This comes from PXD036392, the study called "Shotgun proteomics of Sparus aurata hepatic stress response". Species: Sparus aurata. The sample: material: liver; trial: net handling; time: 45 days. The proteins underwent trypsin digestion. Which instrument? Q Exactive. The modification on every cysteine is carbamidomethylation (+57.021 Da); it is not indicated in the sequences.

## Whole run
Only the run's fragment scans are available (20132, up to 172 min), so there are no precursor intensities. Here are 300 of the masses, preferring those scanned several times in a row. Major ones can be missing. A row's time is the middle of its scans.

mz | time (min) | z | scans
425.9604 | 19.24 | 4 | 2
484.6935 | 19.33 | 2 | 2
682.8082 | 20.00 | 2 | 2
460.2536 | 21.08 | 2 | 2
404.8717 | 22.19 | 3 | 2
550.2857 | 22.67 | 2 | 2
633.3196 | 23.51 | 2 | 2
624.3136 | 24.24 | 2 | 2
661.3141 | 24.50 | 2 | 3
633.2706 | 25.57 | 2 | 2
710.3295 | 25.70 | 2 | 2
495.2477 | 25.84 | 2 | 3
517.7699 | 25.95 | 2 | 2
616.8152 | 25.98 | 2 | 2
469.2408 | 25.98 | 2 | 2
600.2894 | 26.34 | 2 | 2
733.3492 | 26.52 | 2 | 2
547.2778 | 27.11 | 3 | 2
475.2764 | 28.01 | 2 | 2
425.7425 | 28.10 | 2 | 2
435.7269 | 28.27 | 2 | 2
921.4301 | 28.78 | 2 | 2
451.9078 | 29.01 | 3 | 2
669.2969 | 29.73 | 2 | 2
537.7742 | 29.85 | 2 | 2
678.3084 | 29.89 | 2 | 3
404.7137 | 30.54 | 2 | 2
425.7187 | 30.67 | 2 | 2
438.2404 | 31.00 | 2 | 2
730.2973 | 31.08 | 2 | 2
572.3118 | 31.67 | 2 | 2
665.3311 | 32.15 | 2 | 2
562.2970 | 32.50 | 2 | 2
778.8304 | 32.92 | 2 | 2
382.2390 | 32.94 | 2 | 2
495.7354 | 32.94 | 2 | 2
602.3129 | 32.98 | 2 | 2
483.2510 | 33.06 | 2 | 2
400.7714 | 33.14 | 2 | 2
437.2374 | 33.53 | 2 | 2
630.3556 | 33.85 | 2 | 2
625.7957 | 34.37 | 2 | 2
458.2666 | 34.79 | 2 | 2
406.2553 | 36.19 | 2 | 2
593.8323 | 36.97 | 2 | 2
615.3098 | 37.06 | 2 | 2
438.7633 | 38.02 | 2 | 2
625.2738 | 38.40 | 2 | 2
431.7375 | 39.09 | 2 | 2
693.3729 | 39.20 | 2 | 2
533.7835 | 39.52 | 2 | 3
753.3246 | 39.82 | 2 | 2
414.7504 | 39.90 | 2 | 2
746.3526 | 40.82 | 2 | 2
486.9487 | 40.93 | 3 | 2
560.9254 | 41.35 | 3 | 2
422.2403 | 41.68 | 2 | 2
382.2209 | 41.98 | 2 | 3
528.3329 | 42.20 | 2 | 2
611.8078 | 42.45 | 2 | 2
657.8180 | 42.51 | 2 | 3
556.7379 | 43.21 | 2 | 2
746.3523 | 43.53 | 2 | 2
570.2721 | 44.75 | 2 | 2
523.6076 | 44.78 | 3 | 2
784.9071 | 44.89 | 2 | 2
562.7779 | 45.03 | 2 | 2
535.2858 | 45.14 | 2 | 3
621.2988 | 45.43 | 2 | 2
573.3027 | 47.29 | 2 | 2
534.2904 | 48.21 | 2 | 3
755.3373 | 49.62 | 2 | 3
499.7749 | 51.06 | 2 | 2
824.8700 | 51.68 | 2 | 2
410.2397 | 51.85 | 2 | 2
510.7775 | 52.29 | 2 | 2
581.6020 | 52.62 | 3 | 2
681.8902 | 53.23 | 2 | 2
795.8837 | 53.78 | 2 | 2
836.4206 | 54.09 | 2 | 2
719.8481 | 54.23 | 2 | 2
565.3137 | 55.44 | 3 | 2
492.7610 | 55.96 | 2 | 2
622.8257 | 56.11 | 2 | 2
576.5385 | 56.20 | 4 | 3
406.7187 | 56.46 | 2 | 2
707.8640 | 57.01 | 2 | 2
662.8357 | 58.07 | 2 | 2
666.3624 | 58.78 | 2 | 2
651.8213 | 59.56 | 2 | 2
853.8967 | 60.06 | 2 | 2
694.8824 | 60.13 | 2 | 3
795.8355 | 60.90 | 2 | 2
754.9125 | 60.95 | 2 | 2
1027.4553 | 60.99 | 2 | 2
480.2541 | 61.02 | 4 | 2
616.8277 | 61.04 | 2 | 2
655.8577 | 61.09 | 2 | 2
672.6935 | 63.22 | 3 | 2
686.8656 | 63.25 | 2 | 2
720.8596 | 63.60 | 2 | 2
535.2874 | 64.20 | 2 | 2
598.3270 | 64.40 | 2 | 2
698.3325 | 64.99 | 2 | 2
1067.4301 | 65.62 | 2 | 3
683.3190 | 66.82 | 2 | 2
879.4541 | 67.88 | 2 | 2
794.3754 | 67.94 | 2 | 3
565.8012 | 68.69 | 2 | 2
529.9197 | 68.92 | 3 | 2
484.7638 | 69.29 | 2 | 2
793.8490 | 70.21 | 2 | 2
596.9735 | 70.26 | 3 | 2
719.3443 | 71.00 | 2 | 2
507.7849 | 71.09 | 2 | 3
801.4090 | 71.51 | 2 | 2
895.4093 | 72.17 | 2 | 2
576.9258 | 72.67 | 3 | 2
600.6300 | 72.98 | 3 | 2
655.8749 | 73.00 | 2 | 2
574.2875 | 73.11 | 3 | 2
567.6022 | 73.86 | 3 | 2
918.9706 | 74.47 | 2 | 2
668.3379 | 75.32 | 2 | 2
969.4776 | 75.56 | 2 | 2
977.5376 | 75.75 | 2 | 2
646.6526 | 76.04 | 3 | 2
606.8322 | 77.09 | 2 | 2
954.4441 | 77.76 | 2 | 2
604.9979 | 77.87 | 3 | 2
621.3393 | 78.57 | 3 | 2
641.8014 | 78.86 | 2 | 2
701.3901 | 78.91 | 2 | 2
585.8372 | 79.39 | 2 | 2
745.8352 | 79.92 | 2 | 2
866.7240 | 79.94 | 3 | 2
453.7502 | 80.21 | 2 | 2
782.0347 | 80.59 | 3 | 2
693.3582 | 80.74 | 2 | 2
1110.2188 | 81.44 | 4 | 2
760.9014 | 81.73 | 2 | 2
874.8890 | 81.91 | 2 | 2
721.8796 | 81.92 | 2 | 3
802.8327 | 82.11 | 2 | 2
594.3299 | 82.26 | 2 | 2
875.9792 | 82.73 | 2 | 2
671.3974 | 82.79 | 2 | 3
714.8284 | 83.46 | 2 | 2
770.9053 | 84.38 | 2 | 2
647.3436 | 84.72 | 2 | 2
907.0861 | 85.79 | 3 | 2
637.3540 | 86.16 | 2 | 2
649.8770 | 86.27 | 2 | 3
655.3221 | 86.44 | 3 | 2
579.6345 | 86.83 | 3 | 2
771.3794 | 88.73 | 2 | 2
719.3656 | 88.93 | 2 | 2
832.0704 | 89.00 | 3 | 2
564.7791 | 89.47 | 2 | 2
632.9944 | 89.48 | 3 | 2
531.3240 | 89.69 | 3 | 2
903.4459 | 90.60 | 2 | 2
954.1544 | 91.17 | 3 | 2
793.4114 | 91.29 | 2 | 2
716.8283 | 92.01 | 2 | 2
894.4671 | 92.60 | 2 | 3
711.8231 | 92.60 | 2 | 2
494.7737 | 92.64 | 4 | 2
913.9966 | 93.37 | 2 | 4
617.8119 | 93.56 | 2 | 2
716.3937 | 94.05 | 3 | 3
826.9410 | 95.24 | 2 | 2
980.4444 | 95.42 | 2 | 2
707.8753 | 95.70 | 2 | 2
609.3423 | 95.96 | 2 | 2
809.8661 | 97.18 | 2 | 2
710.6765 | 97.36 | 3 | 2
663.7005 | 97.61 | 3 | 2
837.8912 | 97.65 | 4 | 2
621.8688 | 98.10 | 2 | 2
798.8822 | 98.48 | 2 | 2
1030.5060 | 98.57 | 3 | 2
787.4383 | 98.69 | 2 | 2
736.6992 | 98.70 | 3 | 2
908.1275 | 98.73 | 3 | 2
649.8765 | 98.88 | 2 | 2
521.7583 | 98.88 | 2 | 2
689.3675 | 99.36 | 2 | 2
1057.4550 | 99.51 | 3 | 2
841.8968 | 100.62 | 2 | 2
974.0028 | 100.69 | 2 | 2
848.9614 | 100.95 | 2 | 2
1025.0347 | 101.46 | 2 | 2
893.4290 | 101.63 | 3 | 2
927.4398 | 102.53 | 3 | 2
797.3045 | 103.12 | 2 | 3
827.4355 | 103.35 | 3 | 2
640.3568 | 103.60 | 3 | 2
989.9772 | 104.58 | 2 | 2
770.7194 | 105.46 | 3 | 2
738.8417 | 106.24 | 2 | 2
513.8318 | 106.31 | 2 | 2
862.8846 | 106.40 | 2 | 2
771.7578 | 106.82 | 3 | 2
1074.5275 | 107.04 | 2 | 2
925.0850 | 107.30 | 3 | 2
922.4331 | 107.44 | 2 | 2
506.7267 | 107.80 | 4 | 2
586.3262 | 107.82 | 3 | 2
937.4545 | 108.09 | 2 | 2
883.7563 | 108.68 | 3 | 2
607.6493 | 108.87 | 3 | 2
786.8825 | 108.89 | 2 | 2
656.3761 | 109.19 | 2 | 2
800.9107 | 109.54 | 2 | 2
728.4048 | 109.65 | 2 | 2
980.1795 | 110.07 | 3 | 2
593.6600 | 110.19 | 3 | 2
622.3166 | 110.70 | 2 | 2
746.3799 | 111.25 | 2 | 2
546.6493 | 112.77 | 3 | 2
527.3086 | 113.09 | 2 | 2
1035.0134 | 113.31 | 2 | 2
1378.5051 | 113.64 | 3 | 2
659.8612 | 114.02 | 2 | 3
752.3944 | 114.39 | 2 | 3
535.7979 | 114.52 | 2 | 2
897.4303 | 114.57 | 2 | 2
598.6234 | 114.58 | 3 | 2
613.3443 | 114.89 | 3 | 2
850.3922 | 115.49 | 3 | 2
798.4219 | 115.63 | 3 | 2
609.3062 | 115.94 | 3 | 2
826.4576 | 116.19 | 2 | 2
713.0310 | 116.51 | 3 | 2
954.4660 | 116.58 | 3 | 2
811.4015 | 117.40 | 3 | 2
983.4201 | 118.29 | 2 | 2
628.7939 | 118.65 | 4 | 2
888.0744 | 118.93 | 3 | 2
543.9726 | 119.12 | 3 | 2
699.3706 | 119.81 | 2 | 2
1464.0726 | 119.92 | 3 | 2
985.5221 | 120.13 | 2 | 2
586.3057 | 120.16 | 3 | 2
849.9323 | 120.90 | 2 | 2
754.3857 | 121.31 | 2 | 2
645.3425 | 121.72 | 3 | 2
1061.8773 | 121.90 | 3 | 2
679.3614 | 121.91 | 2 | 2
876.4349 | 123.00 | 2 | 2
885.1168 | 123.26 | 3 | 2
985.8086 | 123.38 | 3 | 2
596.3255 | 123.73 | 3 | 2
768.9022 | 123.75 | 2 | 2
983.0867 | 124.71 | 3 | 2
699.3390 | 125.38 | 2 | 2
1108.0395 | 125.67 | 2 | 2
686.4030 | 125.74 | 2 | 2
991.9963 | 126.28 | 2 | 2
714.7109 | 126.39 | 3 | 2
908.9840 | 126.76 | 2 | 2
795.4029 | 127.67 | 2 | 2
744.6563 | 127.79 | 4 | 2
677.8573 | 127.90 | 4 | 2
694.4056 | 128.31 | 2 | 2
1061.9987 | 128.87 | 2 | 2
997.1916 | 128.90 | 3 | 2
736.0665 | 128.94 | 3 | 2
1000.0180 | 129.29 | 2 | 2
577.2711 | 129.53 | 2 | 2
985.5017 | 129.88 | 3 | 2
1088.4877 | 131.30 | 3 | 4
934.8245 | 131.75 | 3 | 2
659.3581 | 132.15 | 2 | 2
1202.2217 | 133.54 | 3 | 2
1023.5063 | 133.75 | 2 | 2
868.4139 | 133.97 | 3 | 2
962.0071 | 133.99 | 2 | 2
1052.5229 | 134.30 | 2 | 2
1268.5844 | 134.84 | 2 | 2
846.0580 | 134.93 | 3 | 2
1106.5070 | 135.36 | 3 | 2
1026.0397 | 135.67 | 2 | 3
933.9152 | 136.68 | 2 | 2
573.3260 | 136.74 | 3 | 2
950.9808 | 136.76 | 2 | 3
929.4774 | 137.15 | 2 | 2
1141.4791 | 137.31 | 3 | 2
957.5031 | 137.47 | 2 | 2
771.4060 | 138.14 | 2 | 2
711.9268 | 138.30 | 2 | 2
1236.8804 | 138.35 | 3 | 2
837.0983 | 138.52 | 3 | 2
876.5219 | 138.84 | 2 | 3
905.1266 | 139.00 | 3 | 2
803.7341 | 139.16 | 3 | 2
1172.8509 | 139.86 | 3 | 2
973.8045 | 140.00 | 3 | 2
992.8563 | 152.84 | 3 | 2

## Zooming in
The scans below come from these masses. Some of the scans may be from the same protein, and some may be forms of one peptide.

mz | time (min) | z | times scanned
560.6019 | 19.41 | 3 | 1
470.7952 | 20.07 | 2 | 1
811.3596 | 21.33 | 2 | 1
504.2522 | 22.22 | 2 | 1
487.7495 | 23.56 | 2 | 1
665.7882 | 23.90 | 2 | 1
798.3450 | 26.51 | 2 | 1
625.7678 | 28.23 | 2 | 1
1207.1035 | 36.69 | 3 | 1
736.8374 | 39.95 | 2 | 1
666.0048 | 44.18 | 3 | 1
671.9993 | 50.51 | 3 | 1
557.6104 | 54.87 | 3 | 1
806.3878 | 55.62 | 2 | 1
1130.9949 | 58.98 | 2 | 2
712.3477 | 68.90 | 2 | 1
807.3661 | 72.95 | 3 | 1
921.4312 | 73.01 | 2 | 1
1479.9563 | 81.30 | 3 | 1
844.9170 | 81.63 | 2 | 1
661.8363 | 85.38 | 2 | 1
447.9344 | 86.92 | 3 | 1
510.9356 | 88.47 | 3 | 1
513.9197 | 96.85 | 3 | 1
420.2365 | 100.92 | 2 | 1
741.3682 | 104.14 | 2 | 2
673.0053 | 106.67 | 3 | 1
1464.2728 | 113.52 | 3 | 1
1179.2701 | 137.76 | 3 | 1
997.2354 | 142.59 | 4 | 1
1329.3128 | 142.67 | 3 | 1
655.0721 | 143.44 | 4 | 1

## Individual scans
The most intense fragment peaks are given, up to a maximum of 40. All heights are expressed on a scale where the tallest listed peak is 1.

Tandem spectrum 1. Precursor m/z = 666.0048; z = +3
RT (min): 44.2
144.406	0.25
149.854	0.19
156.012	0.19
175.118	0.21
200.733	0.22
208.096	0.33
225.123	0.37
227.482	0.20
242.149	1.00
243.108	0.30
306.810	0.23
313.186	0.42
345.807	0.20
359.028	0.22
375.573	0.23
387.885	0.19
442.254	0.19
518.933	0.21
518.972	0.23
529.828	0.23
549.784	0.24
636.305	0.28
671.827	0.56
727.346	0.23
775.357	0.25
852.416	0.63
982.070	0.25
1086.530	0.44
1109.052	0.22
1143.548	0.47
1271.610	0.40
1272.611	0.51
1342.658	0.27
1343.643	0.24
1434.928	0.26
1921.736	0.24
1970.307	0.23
Putative peptide: LQAVNQAGAGPHSEQVSFR, probability 0.90
Protein: Fibronectin type III domain containing 3Ba (FNDC3B, A0A671X7S1)
What each peak is:
b(2) 242.149
y(7) 852.416
y(13)^2 671.827
y(12) 13C 1272.611
y(10) 1143.548
y(9) 1086.530
b(3) 313.186
y(12) 1271.610
b(2)-17 225.123
internal NQ 243.108
y(12)^2 636.305
y(13) 1342.658
y(14)-17^2 727.346
y(1) 175.118

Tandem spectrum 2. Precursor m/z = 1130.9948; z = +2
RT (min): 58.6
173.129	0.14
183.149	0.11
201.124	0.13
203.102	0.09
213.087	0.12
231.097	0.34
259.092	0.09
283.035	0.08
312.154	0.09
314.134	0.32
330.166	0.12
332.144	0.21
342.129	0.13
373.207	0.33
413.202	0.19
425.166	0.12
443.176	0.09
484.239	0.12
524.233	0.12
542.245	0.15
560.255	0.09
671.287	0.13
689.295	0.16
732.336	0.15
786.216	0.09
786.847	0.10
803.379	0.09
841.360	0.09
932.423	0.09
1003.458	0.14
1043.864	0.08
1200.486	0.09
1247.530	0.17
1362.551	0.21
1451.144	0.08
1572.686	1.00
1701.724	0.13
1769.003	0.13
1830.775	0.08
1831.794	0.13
Putative peptide: TETVEEPIDEDAEATEEPEK, probability 0.99
Protein: Endoplasmin (HSP90B1, A0A671XH81)
What each peak is:
y(14) 1572.686
b(2) 231.097
y(3) 373.207
b(3)-18 314.134
y(12) 1362.551
b(3) 332.144
b(4)-18 413.202
y(11) 1247.530
b(6) 689.295
b(5)-18 542.245
y(6) 732.336
internal TV-28 173.129
y(9) 1003.458
b(6)-18 671.287
y(15) 1701.724
internal TV 201.124
y(4)-18 484.239
internal ETV 330.166
b(2)-18 213.087
y(14)^2 786.847
y(7) 803.379
b(5) 560.255
y(8) 932.423
internal EE 259.092
a(2) 203.102
internal ETV-18 312.154
y(16) 1830.775

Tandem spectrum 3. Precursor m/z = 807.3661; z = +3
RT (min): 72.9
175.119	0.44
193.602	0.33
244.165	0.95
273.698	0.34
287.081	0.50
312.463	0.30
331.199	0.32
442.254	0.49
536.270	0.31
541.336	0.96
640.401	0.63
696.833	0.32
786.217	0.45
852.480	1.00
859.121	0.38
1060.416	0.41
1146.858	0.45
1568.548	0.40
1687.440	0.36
Putative peptide: GSCSEAGSFTTHCSVPDVPLSPK, probability 0.60
Protein: Fibronectin type III domain containing 3Ba (FNDC3B, A0A671X7S1), if the peptide is right
What each peak is:
y(8) 852.480
y(5) 541.336
y(2) 244.165
y(6) 640.401
b(3)-18 287.081
y(3) 331.199

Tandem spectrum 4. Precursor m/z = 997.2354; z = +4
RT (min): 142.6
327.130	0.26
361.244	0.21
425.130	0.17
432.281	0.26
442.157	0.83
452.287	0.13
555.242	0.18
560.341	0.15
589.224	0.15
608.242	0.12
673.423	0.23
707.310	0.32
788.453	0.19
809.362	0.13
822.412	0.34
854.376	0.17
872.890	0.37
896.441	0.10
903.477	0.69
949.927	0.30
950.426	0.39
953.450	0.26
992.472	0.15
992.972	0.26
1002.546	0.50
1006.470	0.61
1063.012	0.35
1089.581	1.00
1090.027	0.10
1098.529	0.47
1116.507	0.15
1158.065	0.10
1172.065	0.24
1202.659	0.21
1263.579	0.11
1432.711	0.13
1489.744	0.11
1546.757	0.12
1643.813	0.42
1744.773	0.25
Putative peptide: SGPNDHVFVYFTDHGAPGILAFPNDDLSVDDLQATIK, probability 0.99
Protein: Legumain (LGMN, A0A671XDK9)
What each peak is:
y(10) 1089.581
internal PNDD 442.157
y(8) 903.477
b(19)^2 1006.470
y(9) 1002.546
b(21)^2 1098.529
y(15) 1643.813
b(18)^2 13C 950.426
b(16)^2 872.890
b(20)^2 1063.012
y(15)^2 822.412
b(7) 707.310
b(18)^2 949.927
parent-17^4 992.972
b(9) 953.450
y(4) 432.281
internal PND 327.130
b(16) 1744.773
b(22)^2 1172.065
y(6) 673.423
y(11) 1202.659
y(3) 361.244
y(7) 788.453
internal PNDDL 555.242
b(8) 854.376
b(10) 1116.507
y(5) 560.341
internal PGILA 452.287
y(13) 1432.711
y(14) 1546.757
b(6) 608.242
b(11) 1263.579

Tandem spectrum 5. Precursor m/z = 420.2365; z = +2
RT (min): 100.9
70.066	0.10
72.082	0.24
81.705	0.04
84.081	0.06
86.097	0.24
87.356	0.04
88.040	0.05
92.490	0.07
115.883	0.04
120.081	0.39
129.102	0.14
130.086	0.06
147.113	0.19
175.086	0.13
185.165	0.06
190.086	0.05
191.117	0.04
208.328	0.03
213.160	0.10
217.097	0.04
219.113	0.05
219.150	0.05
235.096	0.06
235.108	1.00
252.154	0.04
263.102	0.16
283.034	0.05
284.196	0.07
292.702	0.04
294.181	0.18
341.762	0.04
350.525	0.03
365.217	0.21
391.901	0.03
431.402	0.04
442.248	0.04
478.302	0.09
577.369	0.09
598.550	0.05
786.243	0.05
Putative peptide: DFVIAFK, probability 0.99
Protein: Protein disulfide-isomerase A4 (PDIA4, A0A671WKI0)
What each peak is:
a(2) 235.108
imm. F 120.081
imm. L/I 86.097
imm. V 72.082
y(3) 365.217
y(1) 147.113
y(2) 294.181
b(2) 263.102
y(1)-18 129.102
internal VI 213.160
y(4) 478.302
y(5) 577.369
internal VIA 284.196
internal VI-28 185.165
y(1)-17 130.086
imm. K-17 84.081
a(1) 88.040
internal AF 219.113
internal AF-28 191.117

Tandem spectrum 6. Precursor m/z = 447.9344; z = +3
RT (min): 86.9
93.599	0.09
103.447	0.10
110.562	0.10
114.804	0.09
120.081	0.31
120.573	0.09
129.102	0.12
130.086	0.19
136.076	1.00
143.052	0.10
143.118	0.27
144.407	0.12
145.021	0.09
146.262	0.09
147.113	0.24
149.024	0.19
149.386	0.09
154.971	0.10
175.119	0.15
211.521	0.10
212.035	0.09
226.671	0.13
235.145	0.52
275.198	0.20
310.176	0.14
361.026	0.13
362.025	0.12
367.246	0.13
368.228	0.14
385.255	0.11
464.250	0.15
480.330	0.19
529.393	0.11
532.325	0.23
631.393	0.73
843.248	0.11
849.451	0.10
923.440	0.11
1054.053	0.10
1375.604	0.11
Putative peptide: no reliable match

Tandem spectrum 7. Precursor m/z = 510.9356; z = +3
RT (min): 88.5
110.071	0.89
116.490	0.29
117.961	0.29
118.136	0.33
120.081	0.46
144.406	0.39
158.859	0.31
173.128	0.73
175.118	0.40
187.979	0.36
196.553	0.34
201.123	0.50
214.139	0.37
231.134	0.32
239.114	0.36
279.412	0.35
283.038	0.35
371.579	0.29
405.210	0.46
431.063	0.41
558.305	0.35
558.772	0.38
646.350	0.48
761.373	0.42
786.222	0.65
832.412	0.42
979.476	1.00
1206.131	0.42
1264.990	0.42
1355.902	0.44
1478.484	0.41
Putative peptide: LSLTHFADQITER, probability 0.99
Protein: Desmoplakin (DSP, A0A671Y523)
What each peak is:
y(8) 979.476
imm. H 110.071
a(2) 173.128
b(2) 201.123
y(5) 646.350
imm. F 120.081
y(3) 405.210
y(7) 832.412
y(6) 761.373
y(1) 175.118
y(9)^2 558.772
internal TH 239.114

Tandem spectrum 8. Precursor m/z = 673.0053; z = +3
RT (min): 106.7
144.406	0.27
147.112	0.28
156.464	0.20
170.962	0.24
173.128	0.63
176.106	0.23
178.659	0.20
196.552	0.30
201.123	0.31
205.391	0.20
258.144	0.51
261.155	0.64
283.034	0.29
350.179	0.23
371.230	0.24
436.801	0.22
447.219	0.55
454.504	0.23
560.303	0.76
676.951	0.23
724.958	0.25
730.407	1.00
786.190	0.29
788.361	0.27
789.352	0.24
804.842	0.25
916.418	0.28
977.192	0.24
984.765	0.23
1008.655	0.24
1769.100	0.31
Putative peptide: SLGLSESGEDVNVGILADGGK, probability 0.90
Protein: Protein disulfide-isomerase A4 (PDIA4, A0A671WKI0)
What each peak is:
y(8) 730.407
y(6) 560.303
y(3) 261.155
a(2) 173.128
y(5) 447.219
b(3) 258.144
b(2) 201.123
y(1) 147.112
b(4) 371.230

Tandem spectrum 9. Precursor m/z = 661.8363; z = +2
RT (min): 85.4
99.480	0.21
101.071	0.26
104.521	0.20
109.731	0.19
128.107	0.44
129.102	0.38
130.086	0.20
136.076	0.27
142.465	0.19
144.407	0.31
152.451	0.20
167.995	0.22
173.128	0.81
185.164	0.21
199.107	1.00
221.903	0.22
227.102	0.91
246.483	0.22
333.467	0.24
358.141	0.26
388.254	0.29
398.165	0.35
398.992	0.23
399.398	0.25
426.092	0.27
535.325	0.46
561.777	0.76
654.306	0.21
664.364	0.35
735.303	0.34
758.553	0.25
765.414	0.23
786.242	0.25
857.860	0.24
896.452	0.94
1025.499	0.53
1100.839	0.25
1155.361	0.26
Putative peptide: VTPEMTEFLQK, probability 0.99
Protein: Phosphomannomutase (PMM2, A0A671UVY5)
What each peak is:
y(7) 896.452
a(2) 173.128
y(9)^2 561.777
y(8) 1025.499
y(4) 535.325
y(1)-18 129.102
y(5) 664.364
internal PEMTEF 735.303
y(3) 388.254
imm. Q 101.071
internal PEM 358.141
y(6) 765.414
y(1)-17 130.086

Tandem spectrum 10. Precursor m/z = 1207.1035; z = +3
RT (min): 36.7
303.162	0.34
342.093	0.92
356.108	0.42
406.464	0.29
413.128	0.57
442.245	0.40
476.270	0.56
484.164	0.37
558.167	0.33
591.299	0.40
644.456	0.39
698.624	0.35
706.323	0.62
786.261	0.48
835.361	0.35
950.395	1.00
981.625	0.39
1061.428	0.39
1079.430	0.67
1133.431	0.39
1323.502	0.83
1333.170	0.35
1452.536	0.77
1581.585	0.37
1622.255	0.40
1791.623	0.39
Putative peptide: EDDAADEKEETDDEESDDEEDEEDEDDTEVK, probability 0.90
Protein: Protein disulfide-isomerase A4 (PDIA4, A0A671WKI0)
What each peak is:
y(8) 950.395
b(3)-18 342.093
y(11) 1323.502
y(12) 1452.536
y(9) 1079.430
y(6) 706.323
b(4)-18 413.128
y(4) 476.270
y(5) 591.299
b(16)-17 1791.623
y(9)-18 1061.428
b(5)-18 484.164
y(13) 1581.585
y(7) 835.361

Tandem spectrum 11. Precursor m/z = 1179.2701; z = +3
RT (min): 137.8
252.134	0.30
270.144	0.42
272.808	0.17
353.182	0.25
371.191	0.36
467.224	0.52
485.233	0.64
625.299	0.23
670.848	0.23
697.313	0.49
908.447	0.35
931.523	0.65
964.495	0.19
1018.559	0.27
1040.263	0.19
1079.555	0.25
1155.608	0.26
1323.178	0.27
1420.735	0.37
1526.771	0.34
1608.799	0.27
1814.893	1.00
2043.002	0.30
Putative peptide: TPATNPDPVSSLSLLDLPTSSESAHSPSTCLLLK, probability 0.90
Protein: Fibronectin type III domain containing 3Ba (FNDC3B, A0A671X7S1)
What each peak is:
y(17) 1814.893
y(8) 931.523
b(5) 485.233
b(5)-18 467.224
b(7) 697.313
b(3) 270.144
b(4) 371.191
y(19) 2043.002
b(3)-18 252.134
y(9) 1018.559
b(16) 1608.799
y(10) 1155.608
b(4)-18 353.182
y(18)^2 964.495

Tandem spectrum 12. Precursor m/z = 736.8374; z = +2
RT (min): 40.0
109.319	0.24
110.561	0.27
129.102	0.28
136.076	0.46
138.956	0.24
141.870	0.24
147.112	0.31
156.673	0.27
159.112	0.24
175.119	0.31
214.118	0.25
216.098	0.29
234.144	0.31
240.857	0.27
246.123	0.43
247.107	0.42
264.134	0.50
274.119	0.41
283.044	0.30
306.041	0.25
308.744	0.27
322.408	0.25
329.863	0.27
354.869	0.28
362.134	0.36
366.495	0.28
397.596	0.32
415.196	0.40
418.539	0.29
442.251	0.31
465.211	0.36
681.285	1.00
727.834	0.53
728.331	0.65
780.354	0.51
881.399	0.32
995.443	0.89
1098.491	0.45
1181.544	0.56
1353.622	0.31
Putative peptide: QYSVNTVTDCASK, probability 0.99
Protein: Plasminogen (PLG, A0A671V3J7)
What each peak is:
y(6) 681.285
y(9) 995.443
parent-18^2 13C 728.331
y(11) 1181.544
parent-18^2 727.834
y(7) 780.354
a(2) 264.134
imm. Y 136.076
b(2)-18 274.119
y(4) 465.211
b(3)-17 362.134
y(8) 881.399
y(1) 147.112
y(2) 234.144
internal NT 216.098
y(1)-18 129.102
internal VN 214.118

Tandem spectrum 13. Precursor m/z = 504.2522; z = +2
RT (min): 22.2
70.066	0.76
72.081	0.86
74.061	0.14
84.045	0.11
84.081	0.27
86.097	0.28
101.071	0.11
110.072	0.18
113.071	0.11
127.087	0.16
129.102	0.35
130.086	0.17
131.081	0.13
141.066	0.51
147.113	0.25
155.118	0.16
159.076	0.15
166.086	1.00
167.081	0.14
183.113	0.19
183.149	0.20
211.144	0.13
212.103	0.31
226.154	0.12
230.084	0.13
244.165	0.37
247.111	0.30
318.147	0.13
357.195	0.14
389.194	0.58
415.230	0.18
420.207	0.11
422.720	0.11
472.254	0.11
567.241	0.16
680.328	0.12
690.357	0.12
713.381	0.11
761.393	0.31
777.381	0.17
Putative peptide: VM[+15.9949]AFQGNPK, probability 0.99
Protein: Legumain (LGMN, A0A671XDK9)
What each peak is:
imm. V 72.081
imm. P 70.066
y(2) 244.165
y(1)-18 129.102
y(7) 761.393
b(2) 247.111
imm. K-17 84.081
y(1) 147.113
b(2)-64 183.113
y(4) 415.230
y(1)-17 130.086
b(3) 318.147
y(6) 690.357
y(2)-18 226.154
imm. Q 101.071
imm. Q-17 84.045
parent-64^2 472.254

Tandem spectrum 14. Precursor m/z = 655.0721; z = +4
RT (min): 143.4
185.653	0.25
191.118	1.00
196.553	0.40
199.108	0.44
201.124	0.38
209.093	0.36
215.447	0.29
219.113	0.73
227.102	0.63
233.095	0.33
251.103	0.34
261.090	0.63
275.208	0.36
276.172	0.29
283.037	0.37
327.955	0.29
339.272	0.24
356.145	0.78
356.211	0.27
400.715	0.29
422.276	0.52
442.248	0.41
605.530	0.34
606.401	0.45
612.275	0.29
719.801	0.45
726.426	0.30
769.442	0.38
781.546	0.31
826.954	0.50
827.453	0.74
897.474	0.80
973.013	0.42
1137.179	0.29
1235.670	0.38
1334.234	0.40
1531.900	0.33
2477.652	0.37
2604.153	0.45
Putative peptide: FAMEPEEMDSDVLRDFVIAFKK, probability 0.90
Protein: Protein disulfide-isomerase A4 (PDIA4, A0A671WKI0)
What each peak is:
a(2) 191.118
internal EPE 356.145
y(14)^2 13C 827.453
b(2) 219.113
y(3) 422.276
y(14)^2 826.954
y(5) 606.401
y(13)^2 769.442
y(2) 275.208

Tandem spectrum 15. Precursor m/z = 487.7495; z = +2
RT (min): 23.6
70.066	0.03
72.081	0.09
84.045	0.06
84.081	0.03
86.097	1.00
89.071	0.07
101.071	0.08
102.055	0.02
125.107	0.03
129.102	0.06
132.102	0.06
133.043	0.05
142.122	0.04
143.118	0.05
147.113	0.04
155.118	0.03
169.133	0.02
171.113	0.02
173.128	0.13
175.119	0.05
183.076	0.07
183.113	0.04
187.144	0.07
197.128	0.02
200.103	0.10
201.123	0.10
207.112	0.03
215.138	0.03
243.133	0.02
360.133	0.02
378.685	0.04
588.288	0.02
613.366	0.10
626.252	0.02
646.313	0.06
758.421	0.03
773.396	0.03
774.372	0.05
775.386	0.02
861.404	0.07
Putative peptide: LSQNRDEL, probability 0.99
Protein: Protein disulfide-isomerase A4 (PDIA4, A0A671WKI0)
What each peak is:
imm. L/I 86.097
a(2) 173.128
b(2) 201.123
imm. Q 101.071
y(7) 861.404
imm. E-18 84.045
y(5) 646.313
y(1) 132.102
y(6) 774.372
y(6)-18^2 378.685
b(2)-18 183.113
y(2)-18 243.133
imm. E 102.055

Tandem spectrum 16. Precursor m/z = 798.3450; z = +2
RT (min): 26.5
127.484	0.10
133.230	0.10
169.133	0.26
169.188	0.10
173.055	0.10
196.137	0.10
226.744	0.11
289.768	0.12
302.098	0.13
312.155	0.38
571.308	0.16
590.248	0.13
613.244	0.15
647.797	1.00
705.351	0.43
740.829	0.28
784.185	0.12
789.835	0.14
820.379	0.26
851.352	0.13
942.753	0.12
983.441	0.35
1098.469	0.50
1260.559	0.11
Putative peptide: N[+0.9840]GEPVDYDGERSEK, probability 0.99
Protein: Protein disulfide-isomerase A4 (PDIA4, A0A671WKI0)
What each peak is:
y(11)^2 647.797
y(9) 1098.469
y(6) 705.351
internal PVD 312.155
y(8) 983.441
y(13)^2 740.829
y(7) 820.379
b(6) 613.244
parent-17^2 789.835
internal PVDYD 590.248
b(3) 302.098
b(2) 173.055

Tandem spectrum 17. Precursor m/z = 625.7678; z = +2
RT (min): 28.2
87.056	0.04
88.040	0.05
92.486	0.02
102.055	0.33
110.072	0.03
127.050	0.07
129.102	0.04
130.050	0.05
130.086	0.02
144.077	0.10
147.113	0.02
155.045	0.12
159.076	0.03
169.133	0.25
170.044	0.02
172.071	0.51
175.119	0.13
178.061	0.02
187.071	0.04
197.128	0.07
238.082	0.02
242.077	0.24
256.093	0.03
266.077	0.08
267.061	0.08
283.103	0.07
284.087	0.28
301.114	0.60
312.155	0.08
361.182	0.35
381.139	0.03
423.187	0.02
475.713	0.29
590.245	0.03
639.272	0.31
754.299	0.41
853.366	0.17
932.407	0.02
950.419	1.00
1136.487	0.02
Putative peptide: NGEPVDYDGER, probability 0.99
Protein: Protein disulfide-isomerase A4 (PDIA4, A0A671WKI0)
What each peak is:
y(8) 950.419
b(3) 301.114
b(2) 172.071
y(6) 754.299
y(3) 361.182
imm. E 102.055
y(5) 639.272
y(8)^2 475.713
b(3)-17 284.087
internal PV-28 169.133
y(7) 853.366
y(1) 175.119
b(2)-17 155.045
a(2) 144.077
internal PVD 312.155
internal PV 197.128
b(3)-18 283.103
imm. D 88.040
internal GE 187.071
a(1) 87.056
b(4)-17 381.139
internal GE-28 159.076
internal PVDYD 590.245
y(10) 1136.487
y(8)-18 932.407

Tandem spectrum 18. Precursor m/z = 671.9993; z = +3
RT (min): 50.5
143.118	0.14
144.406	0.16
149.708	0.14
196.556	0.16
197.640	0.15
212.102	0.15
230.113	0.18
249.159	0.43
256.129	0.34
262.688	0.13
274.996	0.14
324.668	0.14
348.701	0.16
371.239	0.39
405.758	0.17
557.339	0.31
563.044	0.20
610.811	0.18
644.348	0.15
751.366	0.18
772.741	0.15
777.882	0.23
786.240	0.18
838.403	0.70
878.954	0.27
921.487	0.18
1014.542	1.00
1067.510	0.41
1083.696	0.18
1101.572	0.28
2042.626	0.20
Putative peptide: VCSITTGGHSPCTVSVPVR, probability 0.90
Protein: Fibronectin type III domain containing 3Ba (FNDC3B, A0A671X7S1)
What each peak is:
y(9) 1014.542
y(3) 371.239
y(5) 557.339
y(10) 1101.572
y(15)^2 777.882
y(11)-18^2 610.811

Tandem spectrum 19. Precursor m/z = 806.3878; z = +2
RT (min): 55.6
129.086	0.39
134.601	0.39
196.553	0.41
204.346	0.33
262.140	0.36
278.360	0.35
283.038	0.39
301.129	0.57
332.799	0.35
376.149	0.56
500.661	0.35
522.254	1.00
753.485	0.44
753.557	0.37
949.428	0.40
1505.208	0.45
Putative peptide: HYETVTYPVPYDK, probability 0.90
Protein: glucuronosyltransferase (LOC115573261, A0A671YTP2)
What each peak is:
y(4) 522.254
b(2) 301.129
internal PYD 376.149
y(2) 262.140

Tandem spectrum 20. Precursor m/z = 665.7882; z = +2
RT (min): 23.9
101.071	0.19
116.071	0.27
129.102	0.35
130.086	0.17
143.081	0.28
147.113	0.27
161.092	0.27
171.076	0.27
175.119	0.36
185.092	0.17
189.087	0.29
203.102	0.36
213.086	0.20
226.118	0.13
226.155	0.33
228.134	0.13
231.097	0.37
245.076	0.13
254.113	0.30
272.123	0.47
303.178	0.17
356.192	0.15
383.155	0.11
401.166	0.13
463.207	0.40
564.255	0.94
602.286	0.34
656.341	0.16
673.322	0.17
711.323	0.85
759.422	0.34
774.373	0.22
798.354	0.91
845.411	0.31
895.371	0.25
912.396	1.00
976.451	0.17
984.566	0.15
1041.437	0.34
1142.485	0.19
Putative peptide: STTENSFTCQR, probability 0.99
Protein: Plasminogen (PLG, A0A671V3J7)
What each peak is:
y(7) 912.396
y(4) 564.255
y(6) 798.354
y(5) 711.323
b(3)-18 272.123
y(3) 463.207
internal TE 231.097
internal TT 203.102
y(1) 175.119
y(8) 1041.437
b(2) 189.087
b(2)-18 171.076
a(2) 161.092
y(7)-17 895.371
internal TE-18 213.086
imm. Q 101.071
y(9) 1142.485
internal TT-18 185.092
y(2) 303.178
b(4)-18 401.166

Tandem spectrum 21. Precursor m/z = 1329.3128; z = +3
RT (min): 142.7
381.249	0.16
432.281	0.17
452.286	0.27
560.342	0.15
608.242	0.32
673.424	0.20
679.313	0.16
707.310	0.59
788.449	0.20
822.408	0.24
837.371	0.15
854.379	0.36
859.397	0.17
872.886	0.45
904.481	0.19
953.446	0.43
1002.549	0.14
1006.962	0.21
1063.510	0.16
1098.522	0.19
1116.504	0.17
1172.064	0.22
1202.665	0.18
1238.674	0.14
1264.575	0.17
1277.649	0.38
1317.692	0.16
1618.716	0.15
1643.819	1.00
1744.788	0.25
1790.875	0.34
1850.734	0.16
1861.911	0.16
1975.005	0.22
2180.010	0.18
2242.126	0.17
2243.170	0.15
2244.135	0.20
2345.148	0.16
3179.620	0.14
The same neutral mass as scan 4, at another charge and at about the same time. The peaks in common include that scan's y(4), y(5), y(6), y(7), y(9), y(11), y(15) and y(15)^2.
Putative peptide: SGPNDHVFVYFTDHGAPGILAFPNDDLSVDDLQATIK, probability 0.99
Protein: Legumain (LGMN, A0A671XDK9)
What each peak is:
y(15) 1643.819
b(7) 707.310
b(16)^2 872.886
b(9) 953.446
b(8) 854.379
y(16) 1790.875
b(6) 608.242
internal PGILA 452.286
b(16) 1744.788
y(15)^2 822.408
y(18) 1975.005
b(22)^2 1172.064
y(7) 788.449
y(6) 673.424
b(21)^2 1098.522
y(11) 1202.665
y(4) 432.281
b(10) 1116.504
y(17) 1861.911
y(12) 1317.692
internal PGIL 381.249
a(7) 679.313
b(15)^2 837.371
y(5) 560.342
y(9) 1002.549

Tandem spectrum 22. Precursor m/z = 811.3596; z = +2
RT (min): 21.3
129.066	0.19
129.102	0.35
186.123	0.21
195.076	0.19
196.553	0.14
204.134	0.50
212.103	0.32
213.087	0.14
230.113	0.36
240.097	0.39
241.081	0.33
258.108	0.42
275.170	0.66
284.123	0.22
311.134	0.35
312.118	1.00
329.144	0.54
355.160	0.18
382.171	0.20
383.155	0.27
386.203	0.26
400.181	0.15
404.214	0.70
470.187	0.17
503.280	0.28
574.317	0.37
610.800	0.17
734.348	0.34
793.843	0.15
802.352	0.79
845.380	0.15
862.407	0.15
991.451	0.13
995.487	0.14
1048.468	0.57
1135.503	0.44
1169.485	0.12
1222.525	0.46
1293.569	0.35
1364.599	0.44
Putative peptide: QEAASSGEQCAVEAGK, probability 0.99
Protein: Fibronectin type III domain containing 3Ba (FNDC3B, A0A671X7S1)
What each peak is:
b(3)-17 312.118
parent-18^2 802.352
y(4) 404.214
y(3) 275.170
y(10) 1048.468
b(3) 329.144
y(2) 204.134
y(12) 1222.525
y(11) 1135.503
y(14) 1364.599
b(2) 258.108
b(2)-18 240.097
y(6) 574.317
a(2) 230.113
y(13) 1293.569
y(1)-18 129.102
b(3)-18 311.134
y(7) 734.348
b(2)-17 241.081
y(5) 503.280
b(4)-17 383.155
y(4)-18 386.203
y(2)-18 186.123
b(4)-18 382.171
internal AG 129.066
b(5)-17 470.187
y(8)-17 845.380
y(8) 862.407
b(4) 400.181
y(9) 991.451

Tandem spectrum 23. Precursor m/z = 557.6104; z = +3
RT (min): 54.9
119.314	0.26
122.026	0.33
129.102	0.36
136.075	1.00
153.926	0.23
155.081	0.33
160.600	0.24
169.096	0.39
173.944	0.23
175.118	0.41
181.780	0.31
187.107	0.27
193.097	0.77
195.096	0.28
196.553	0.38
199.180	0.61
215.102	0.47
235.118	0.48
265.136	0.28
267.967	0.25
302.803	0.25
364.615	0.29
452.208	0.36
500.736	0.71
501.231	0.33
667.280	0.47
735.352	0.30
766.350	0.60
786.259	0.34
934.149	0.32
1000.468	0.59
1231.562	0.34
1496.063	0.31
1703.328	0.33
Putative peptide: VDLIETPHVCSSASR, probability 0.90
Protein: Complement C3-like (LOC115582857, A0A671YR33)
What each peak is:
y(9)^2 500.736
y(7) 766.350
y(9) 1000.468
y(6) 667.280
b(2) 215.102
y(1) 175.118
y(8)^2 452.208
a(2) 187.107

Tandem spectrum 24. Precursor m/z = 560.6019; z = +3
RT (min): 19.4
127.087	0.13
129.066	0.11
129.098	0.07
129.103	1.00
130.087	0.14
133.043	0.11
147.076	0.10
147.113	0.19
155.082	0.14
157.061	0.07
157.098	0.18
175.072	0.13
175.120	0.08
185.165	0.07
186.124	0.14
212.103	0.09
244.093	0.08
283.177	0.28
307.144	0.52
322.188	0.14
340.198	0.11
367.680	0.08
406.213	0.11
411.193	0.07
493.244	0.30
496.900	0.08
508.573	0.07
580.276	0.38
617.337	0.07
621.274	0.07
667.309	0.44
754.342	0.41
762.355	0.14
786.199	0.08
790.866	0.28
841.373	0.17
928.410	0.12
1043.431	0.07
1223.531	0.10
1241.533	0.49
Putative peptide: VGPGKPTDSSSSSSVCK, probability 0.99
Protein: Protein kinase C (PRKCB, A0A671V5V7)
What each peak is:
a(2) 129.103
y(2) 307.144
y(12) 1241.533
y(6) 667.309
y(7) 754.342
y(5) 580.276
y(4) 493.244
internal PGK 283.177
y(16)^2 790.866
y(1) 147.113
b(2) 157.098
y(8) 841.373
internal GK 186.124
y(1)-17 130.087
y(15)^2 762.355
internal GP 155.082
internal SS 175.072
internal GP-28 127.087
y(9) 928.410
y(3) 406.213
internal GPGK 340.198
imm. C(cam) 133.043
y(12)-18 1223.531
internal SS-28 147.076
internal GPG 212.103
y(15)^3 508.573
y(10) 1043.431
y(12)^2 621.274
internal SS-18 157.061

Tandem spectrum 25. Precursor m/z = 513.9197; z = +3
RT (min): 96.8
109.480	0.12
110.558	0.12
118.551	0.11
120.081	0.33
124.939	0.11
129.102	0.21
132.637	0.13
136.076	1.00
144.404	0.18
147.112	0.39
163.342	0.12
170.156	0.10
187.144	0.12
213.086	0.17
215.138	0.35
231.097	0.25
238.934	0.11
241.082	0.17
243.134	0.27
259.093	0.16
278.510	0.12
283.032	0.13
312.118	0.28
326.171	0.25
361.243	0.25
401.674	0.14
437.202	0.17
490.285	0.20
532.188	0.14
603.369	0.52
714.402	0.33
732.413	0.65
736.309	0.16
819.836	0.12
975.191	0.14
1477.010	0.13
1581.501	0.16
Putative peptide: EEASDYLELETIK, probability 0.99
Protein: Endoplasmin (HSP90B1, A0A671XH81)
What each peak is:
imm. Y 136.076
y(6) 732.413
y(5) 603.369
y(1) 147.112
internal TI 215.138
y(6)-18 714.402
b(3)-18 312.118
internal LE 243.134
y(3) 361.243
a(2) 231.097
y(1)-18 129.102
y(4) 490.285
b(2)-18 241.082
b(2) 259.093
b(5) 532.188
internal TI-28 187.144

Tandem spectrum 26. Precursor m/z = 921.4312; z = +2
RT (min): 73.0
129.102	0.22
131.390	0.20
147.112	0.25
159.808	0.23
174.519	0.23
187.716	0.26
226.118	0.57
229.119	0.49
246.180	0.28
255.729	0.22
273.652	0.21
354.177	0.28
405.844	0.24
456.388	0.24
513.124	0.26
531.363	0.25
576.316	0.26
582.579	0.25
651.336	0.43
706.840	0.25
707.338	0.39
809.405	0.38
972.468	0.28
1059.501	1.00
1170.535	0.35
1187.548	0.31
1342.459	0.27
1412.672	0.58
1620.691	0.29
Putative peptide: LDSNPQQSYSAEFEVK, probability 0.99
Protein: Complement C3-like (LOC115582857, A0A671YR33)
What each peak is:
y(9) 1059.501
y(12) 1412.672
internal PQ 226.118
b(2) 229.119
y(5) 651.336
y(12)^2 13C 707.338
y(7) 809.405
y(10)-17 1170.535
y(2) 246.180
y(8) 972.468
internal PQQ 354.177
y(1) 147.112
y(12)^2 706.840
y(1)-18 129.102

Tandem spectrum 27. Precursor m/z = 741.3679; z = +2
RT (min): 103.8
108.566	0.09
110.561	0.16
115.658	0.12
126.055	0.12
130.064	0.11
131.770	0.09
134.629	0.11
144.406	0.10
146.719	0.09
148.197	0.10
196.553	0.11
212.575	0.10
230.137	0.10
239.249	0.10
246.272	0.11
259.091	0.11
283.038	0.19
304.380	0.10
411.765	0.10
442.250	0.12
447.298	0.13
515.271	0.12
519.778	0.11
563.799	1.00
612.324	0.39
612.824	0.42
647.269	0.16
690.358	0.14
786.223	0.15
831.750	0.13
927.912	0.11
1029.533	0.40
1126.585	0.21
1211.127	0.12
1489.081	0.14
Putative peptide: EEPPPELAAEMLR, probability 0.90
Protein: Glycerate kinase (GLYCTK, A0A671W8V3)
What each peak is:
y(10)^2 563.799
y(11)^2 13C 612.824
y(9) 1029.533
y(11)^2 612.324
y(10) 1126.585
y(6) 690.358
y(9)^2 515.271
b(2) 259.091

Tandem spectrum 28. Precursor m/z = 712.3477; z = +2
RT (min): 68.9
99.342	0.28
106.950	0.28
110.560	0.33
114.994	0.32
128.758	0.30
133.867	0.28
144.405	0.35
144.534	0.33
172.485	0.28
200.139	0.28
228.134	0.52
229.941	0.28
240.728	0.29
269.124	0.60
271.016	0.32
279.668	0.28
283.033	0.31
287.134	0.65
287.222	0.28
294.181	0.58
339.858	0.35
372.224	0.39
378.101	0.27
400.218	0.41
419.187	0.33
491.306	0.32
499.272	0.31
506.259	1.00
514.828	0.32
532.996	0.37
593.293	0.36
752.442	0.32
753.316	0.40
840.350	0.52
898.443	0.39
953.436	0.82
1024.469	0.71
Putative peptide: ATNLALSCSPDFK, probability 0.99
Protein: Soluble calcium-activated nucleotidase 1 (CANT1, A0A671YTD1)
What each peak is:
y(4) 506.259
y(8) 953.436
y(9) 1024.469
b(3) 287.134
b(3)-18 269.124
y(2) 294.181
internal NL 228.134
y(7) 840.350
b(4) 400.218
y(6) 753.316
a(4) 372.224
y(5) 593.293
internal NL-28 200.139

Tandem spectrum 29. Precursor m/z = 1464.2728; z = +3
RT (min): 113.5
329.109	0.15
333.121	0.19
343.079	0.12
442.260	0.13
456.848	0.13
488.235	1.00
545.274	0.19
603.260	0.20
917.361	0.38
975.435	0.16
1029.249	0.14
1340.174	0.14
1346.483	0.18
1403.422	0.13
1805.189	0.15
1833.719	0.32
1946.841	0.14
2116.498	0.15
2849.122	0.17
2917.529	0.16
Putative peptide: LSMNVGLDEQIEDEPEEELEEEPAEDDSEDKEDDPEDK, probability 0.60
Protein: Endoplasmin (HSP90B1, A0A671XH81), if the peptide is right
What each peak is:
y(4) 488.235
y(16)^2 917.361
y(16) 1833.719
y(5) 603.260
internal SMN 333.121
b(5) 545.274
y(8) 975.435

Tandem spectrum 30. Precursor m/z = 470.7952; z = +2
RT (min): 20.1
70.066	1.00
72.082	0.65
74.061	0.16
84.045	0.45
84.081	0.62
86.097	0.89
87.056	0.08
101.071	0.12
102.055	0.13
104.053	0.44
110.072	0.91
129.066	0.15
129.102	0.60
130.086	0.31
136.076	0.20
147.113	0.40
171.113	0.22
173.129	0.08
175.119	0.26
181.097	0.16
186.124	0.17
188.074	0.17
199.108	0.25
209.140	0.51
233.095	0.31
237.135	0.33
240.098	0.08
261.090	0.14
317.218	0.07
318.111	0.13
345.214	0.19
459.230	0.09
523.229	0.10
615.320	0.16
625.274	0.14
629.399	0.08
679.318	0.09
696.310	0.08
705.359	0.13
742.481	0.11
Putative peptide: TPIVIVGNK, probability 0.90
Protein: small monomeric GTPase (si:dkeyp-59c12.1, A0A671X6L1)
What each peak is:
imm. P 70.066
imm. L/I 86.097
imm. V 72.082
imm. K-17 84.081
y(1)-18 129.102
y(1) 147.113
y(1)-17 130.086
b(2) 199.108
a(2) 171.113
a(1) 74.061
b(2)-18 181.097
y(7) 742.481
imm. N 87.056
y(6) 629.399

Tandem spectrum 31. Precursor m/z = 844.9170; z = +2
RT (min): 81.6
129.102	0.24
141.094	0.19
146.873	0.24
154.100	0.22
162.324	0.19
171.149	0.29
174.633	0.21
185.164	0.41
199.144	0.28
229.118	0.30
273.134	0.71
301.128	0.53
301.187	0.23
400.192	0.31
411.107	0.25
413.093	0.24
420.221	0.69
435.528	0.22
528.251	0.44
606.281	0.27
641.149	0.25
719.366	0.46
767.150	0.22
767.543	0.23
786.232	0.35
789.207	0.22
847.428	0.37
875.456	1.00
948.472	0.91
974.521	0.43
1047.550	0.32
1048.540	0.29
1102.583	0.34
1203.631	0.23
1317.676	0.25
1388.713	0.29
Putative peptide: NWANTQVGVLADGTSR, probability 0.90
Protein: Alcohol dehydrogenase 5-like (LOC115569221, A0A671YHK2)
What each peak is:
y(9) 875.456
a(2) 273.134
y(4) 420.221
b(2) 301.128
y(7) 719.366
y(10) 974.521
y(11) 1102.583
y(14) 1388.713
y(6) 606.281
y(13) 1317.676
y(12) 1203.631

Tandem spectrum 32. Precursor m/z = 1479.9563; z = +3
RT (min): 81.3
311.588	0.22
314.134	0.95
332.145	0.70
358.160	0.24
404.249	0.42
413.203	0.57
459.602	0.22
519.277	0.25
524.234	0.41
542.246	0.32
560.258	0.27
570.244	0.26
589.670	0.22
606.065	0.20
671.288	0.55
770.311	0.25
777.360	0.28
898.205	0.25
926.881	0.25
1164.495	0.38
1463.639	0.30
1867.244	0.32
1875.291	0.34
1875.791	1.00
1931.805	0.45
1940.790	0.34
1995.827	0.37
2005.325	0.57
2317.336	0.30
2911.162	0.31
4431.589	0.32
Relative to scan 2, this peptide measures about 2176.87 Da heavier. Shared peaks include that scan's b(3) and b(5). Moved by the same mass, divided by the ion's charge: scan 2's y(14)^2 to 1875.291 (y(32)^2 here).
Putative peptide: TETVEEPIDEDAEATEEPEKETDEEEAEVEEEEEDKEK, probability 0.60
Protein: Endoplasmin (HSP90B1, A0A671XH81), if the peptide is right
What each peak is:
y(32)^2 13C 1875.791
b(3)-18 314.134
b(3) 332.145
b(4)-18 413.203
b(6)-18 671.288
y(3) 404.249
y(9) 1164.495
y(34)-17^2 1995.827
y(32)^2 1875.291
b(5)-18 542.246
y(12) 1463.639
y(6) 777.360
b(5) 560.258
internal PIDED 570.244
y(4) 519.277
internal VEE 358.160

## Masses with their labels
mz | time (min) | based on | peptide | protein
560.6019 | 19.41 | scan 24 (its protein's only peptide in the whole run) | VGPGKPTDSSSSSSVCK | PRKCB (rests on one peptide)
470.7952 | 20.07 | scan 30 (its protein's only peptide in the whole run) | TPIVIVGNK | si:dkeyp-59c12.1 (rests on one peptide)
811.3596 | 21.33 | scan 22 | QEAASSGEQCAVEAGK | FNDC3B
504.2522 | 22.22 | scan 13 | VM[+15.9949]AFQGNPK | LGMN
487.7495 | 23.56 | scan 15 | LSQNRDEL | PDIA4
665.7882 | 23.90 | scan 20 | STTENSFTCQR | PLG
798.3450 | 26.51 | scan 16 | N[+0.9840]GEPVDYDGERSEK | PDIA4
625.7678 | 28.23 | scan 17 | NGEPVDYDGER | PDIA4
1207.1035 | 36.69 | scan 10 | EDDAADEKEETDDEESDDEEDEEDEDDTEVK | PDIA4
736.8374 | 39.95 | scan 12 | QYSVNTVTDCASK | PLG
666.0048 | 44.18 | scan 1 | LQAVNQAGAGPHSEQVSFR | FNDC3B
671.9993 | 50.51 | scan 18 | VCSITTGGHSPCTVSVPVR | FNDC3B
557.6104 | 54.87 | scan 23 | VDLIETPHVCSSASR | Complement C3-like (A0A671YR33)
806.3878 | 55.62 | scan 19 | HYETVTYPVPYDK | glucuronosyltransferase (A0A671YTP2)
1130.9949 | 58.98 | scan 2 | TETVEEPIDEDAEATEEPEK | HSP90B1
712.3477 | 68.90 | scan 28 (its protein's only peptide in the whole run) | ATNLALSCSPDFK | CANT1 (rests on one peptide)
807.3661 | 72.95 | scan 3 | GSCSEAGSFTTHCSVPDVPLSPK (uncertain) | FNDC3B, if the peptide is right
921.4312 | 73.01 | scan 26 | LDSNPQQSYSAEFEVK | Complement C3-like (A0A671YR33)
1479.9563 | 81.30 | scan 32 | TETVEEPIDEDAEATEEPEKETDEEEAEVEEEEEDKEK (uncertain) | HSP90B1, if the peptide is right
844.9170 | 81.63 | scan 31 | NWANTQVGVLADGTSR | Alcohol dehydrogenase 5-like (A0A671YHK2)
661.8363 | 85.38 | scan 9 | VTPEMTEFLQK | PMM2
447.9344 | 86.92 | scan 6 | unassigned | -
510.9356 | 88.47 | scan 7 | LSLTHFADQITER | DSP
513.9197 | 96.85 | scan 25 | EEASDYLELETIK | HSP90B1
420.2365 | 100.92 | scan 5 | DFVIAFK | PDIA4
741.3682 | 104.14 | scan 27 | EEPPPELAAEMLR | GLYCTK
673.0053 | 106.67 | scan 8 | SLGLSESGEDVNVGILADGGK | PDIA4
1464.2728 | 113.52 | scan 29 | LSMNVGLDEQIEDEPEEELEEEPAEDDSEDKEDDPEDK (uncertain) | HSP90B1, if the peptide is right
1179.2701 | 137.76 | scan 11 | TPATNPDPVSSLSLLDLPTSSESAHSPSTCLLLK | FNDC3B
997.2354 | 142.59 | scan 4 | SGPNDHVFVYFTDHGAPGILAFPNDDLSVDDLQATIK | LGMN
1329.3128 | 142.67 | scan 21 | SGPNDHVFVYFTDHGAPGILAFPNDDLSVDDLQATIK | LGMN
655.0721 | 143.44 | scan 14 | FAMEPEEMDSDVLRDFVIAFKK | PDIA4

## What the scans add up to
- Scans 1, 11, 18 and 22: 4 peptides of Fibronectin type III domain containing 3Ba (FNDC3B, A0A671X7S1). These scans cover residues 651-669, 841-893 and 1161-1176 of its 1212 residues. Scan 3 may belong here too.
- Scans 2 and 25: 2 peptides of Endoplasmin (HSP90B1, A0A671XH81). These scans cover residues 253-265 and 286-305 of its 840 residues. Scans 29 and 32 may belong here too.
- Scans 4, 13 and 21: 2 peptides of Legumain (LGMN, A0A671XDK9). These scans cover residues 143-179 and 288-296 of its 444 residues.
- Scans 5, 8, 10, 14, 15, 16 and 17: 7 peptides of Protein disulfide-isomerase A4 (PDIA4, A0A671WKI0). These scans cover residues 24-54, 140-153, 459-479, 481-502 and 633-640 of its 640 residues.
- Scans 12 and 20: 2 peptides of Plasminogen (PLG, A0A671V3J7). These scans cover residues 43-55 and 201-211 of its 812 residues.
- Scans 23 and 26: 2 peptides of Complement C3-like (LOC115582857, A0A671YR33). These scans cover residues 217-232 and 855-869 of its 1654 residues.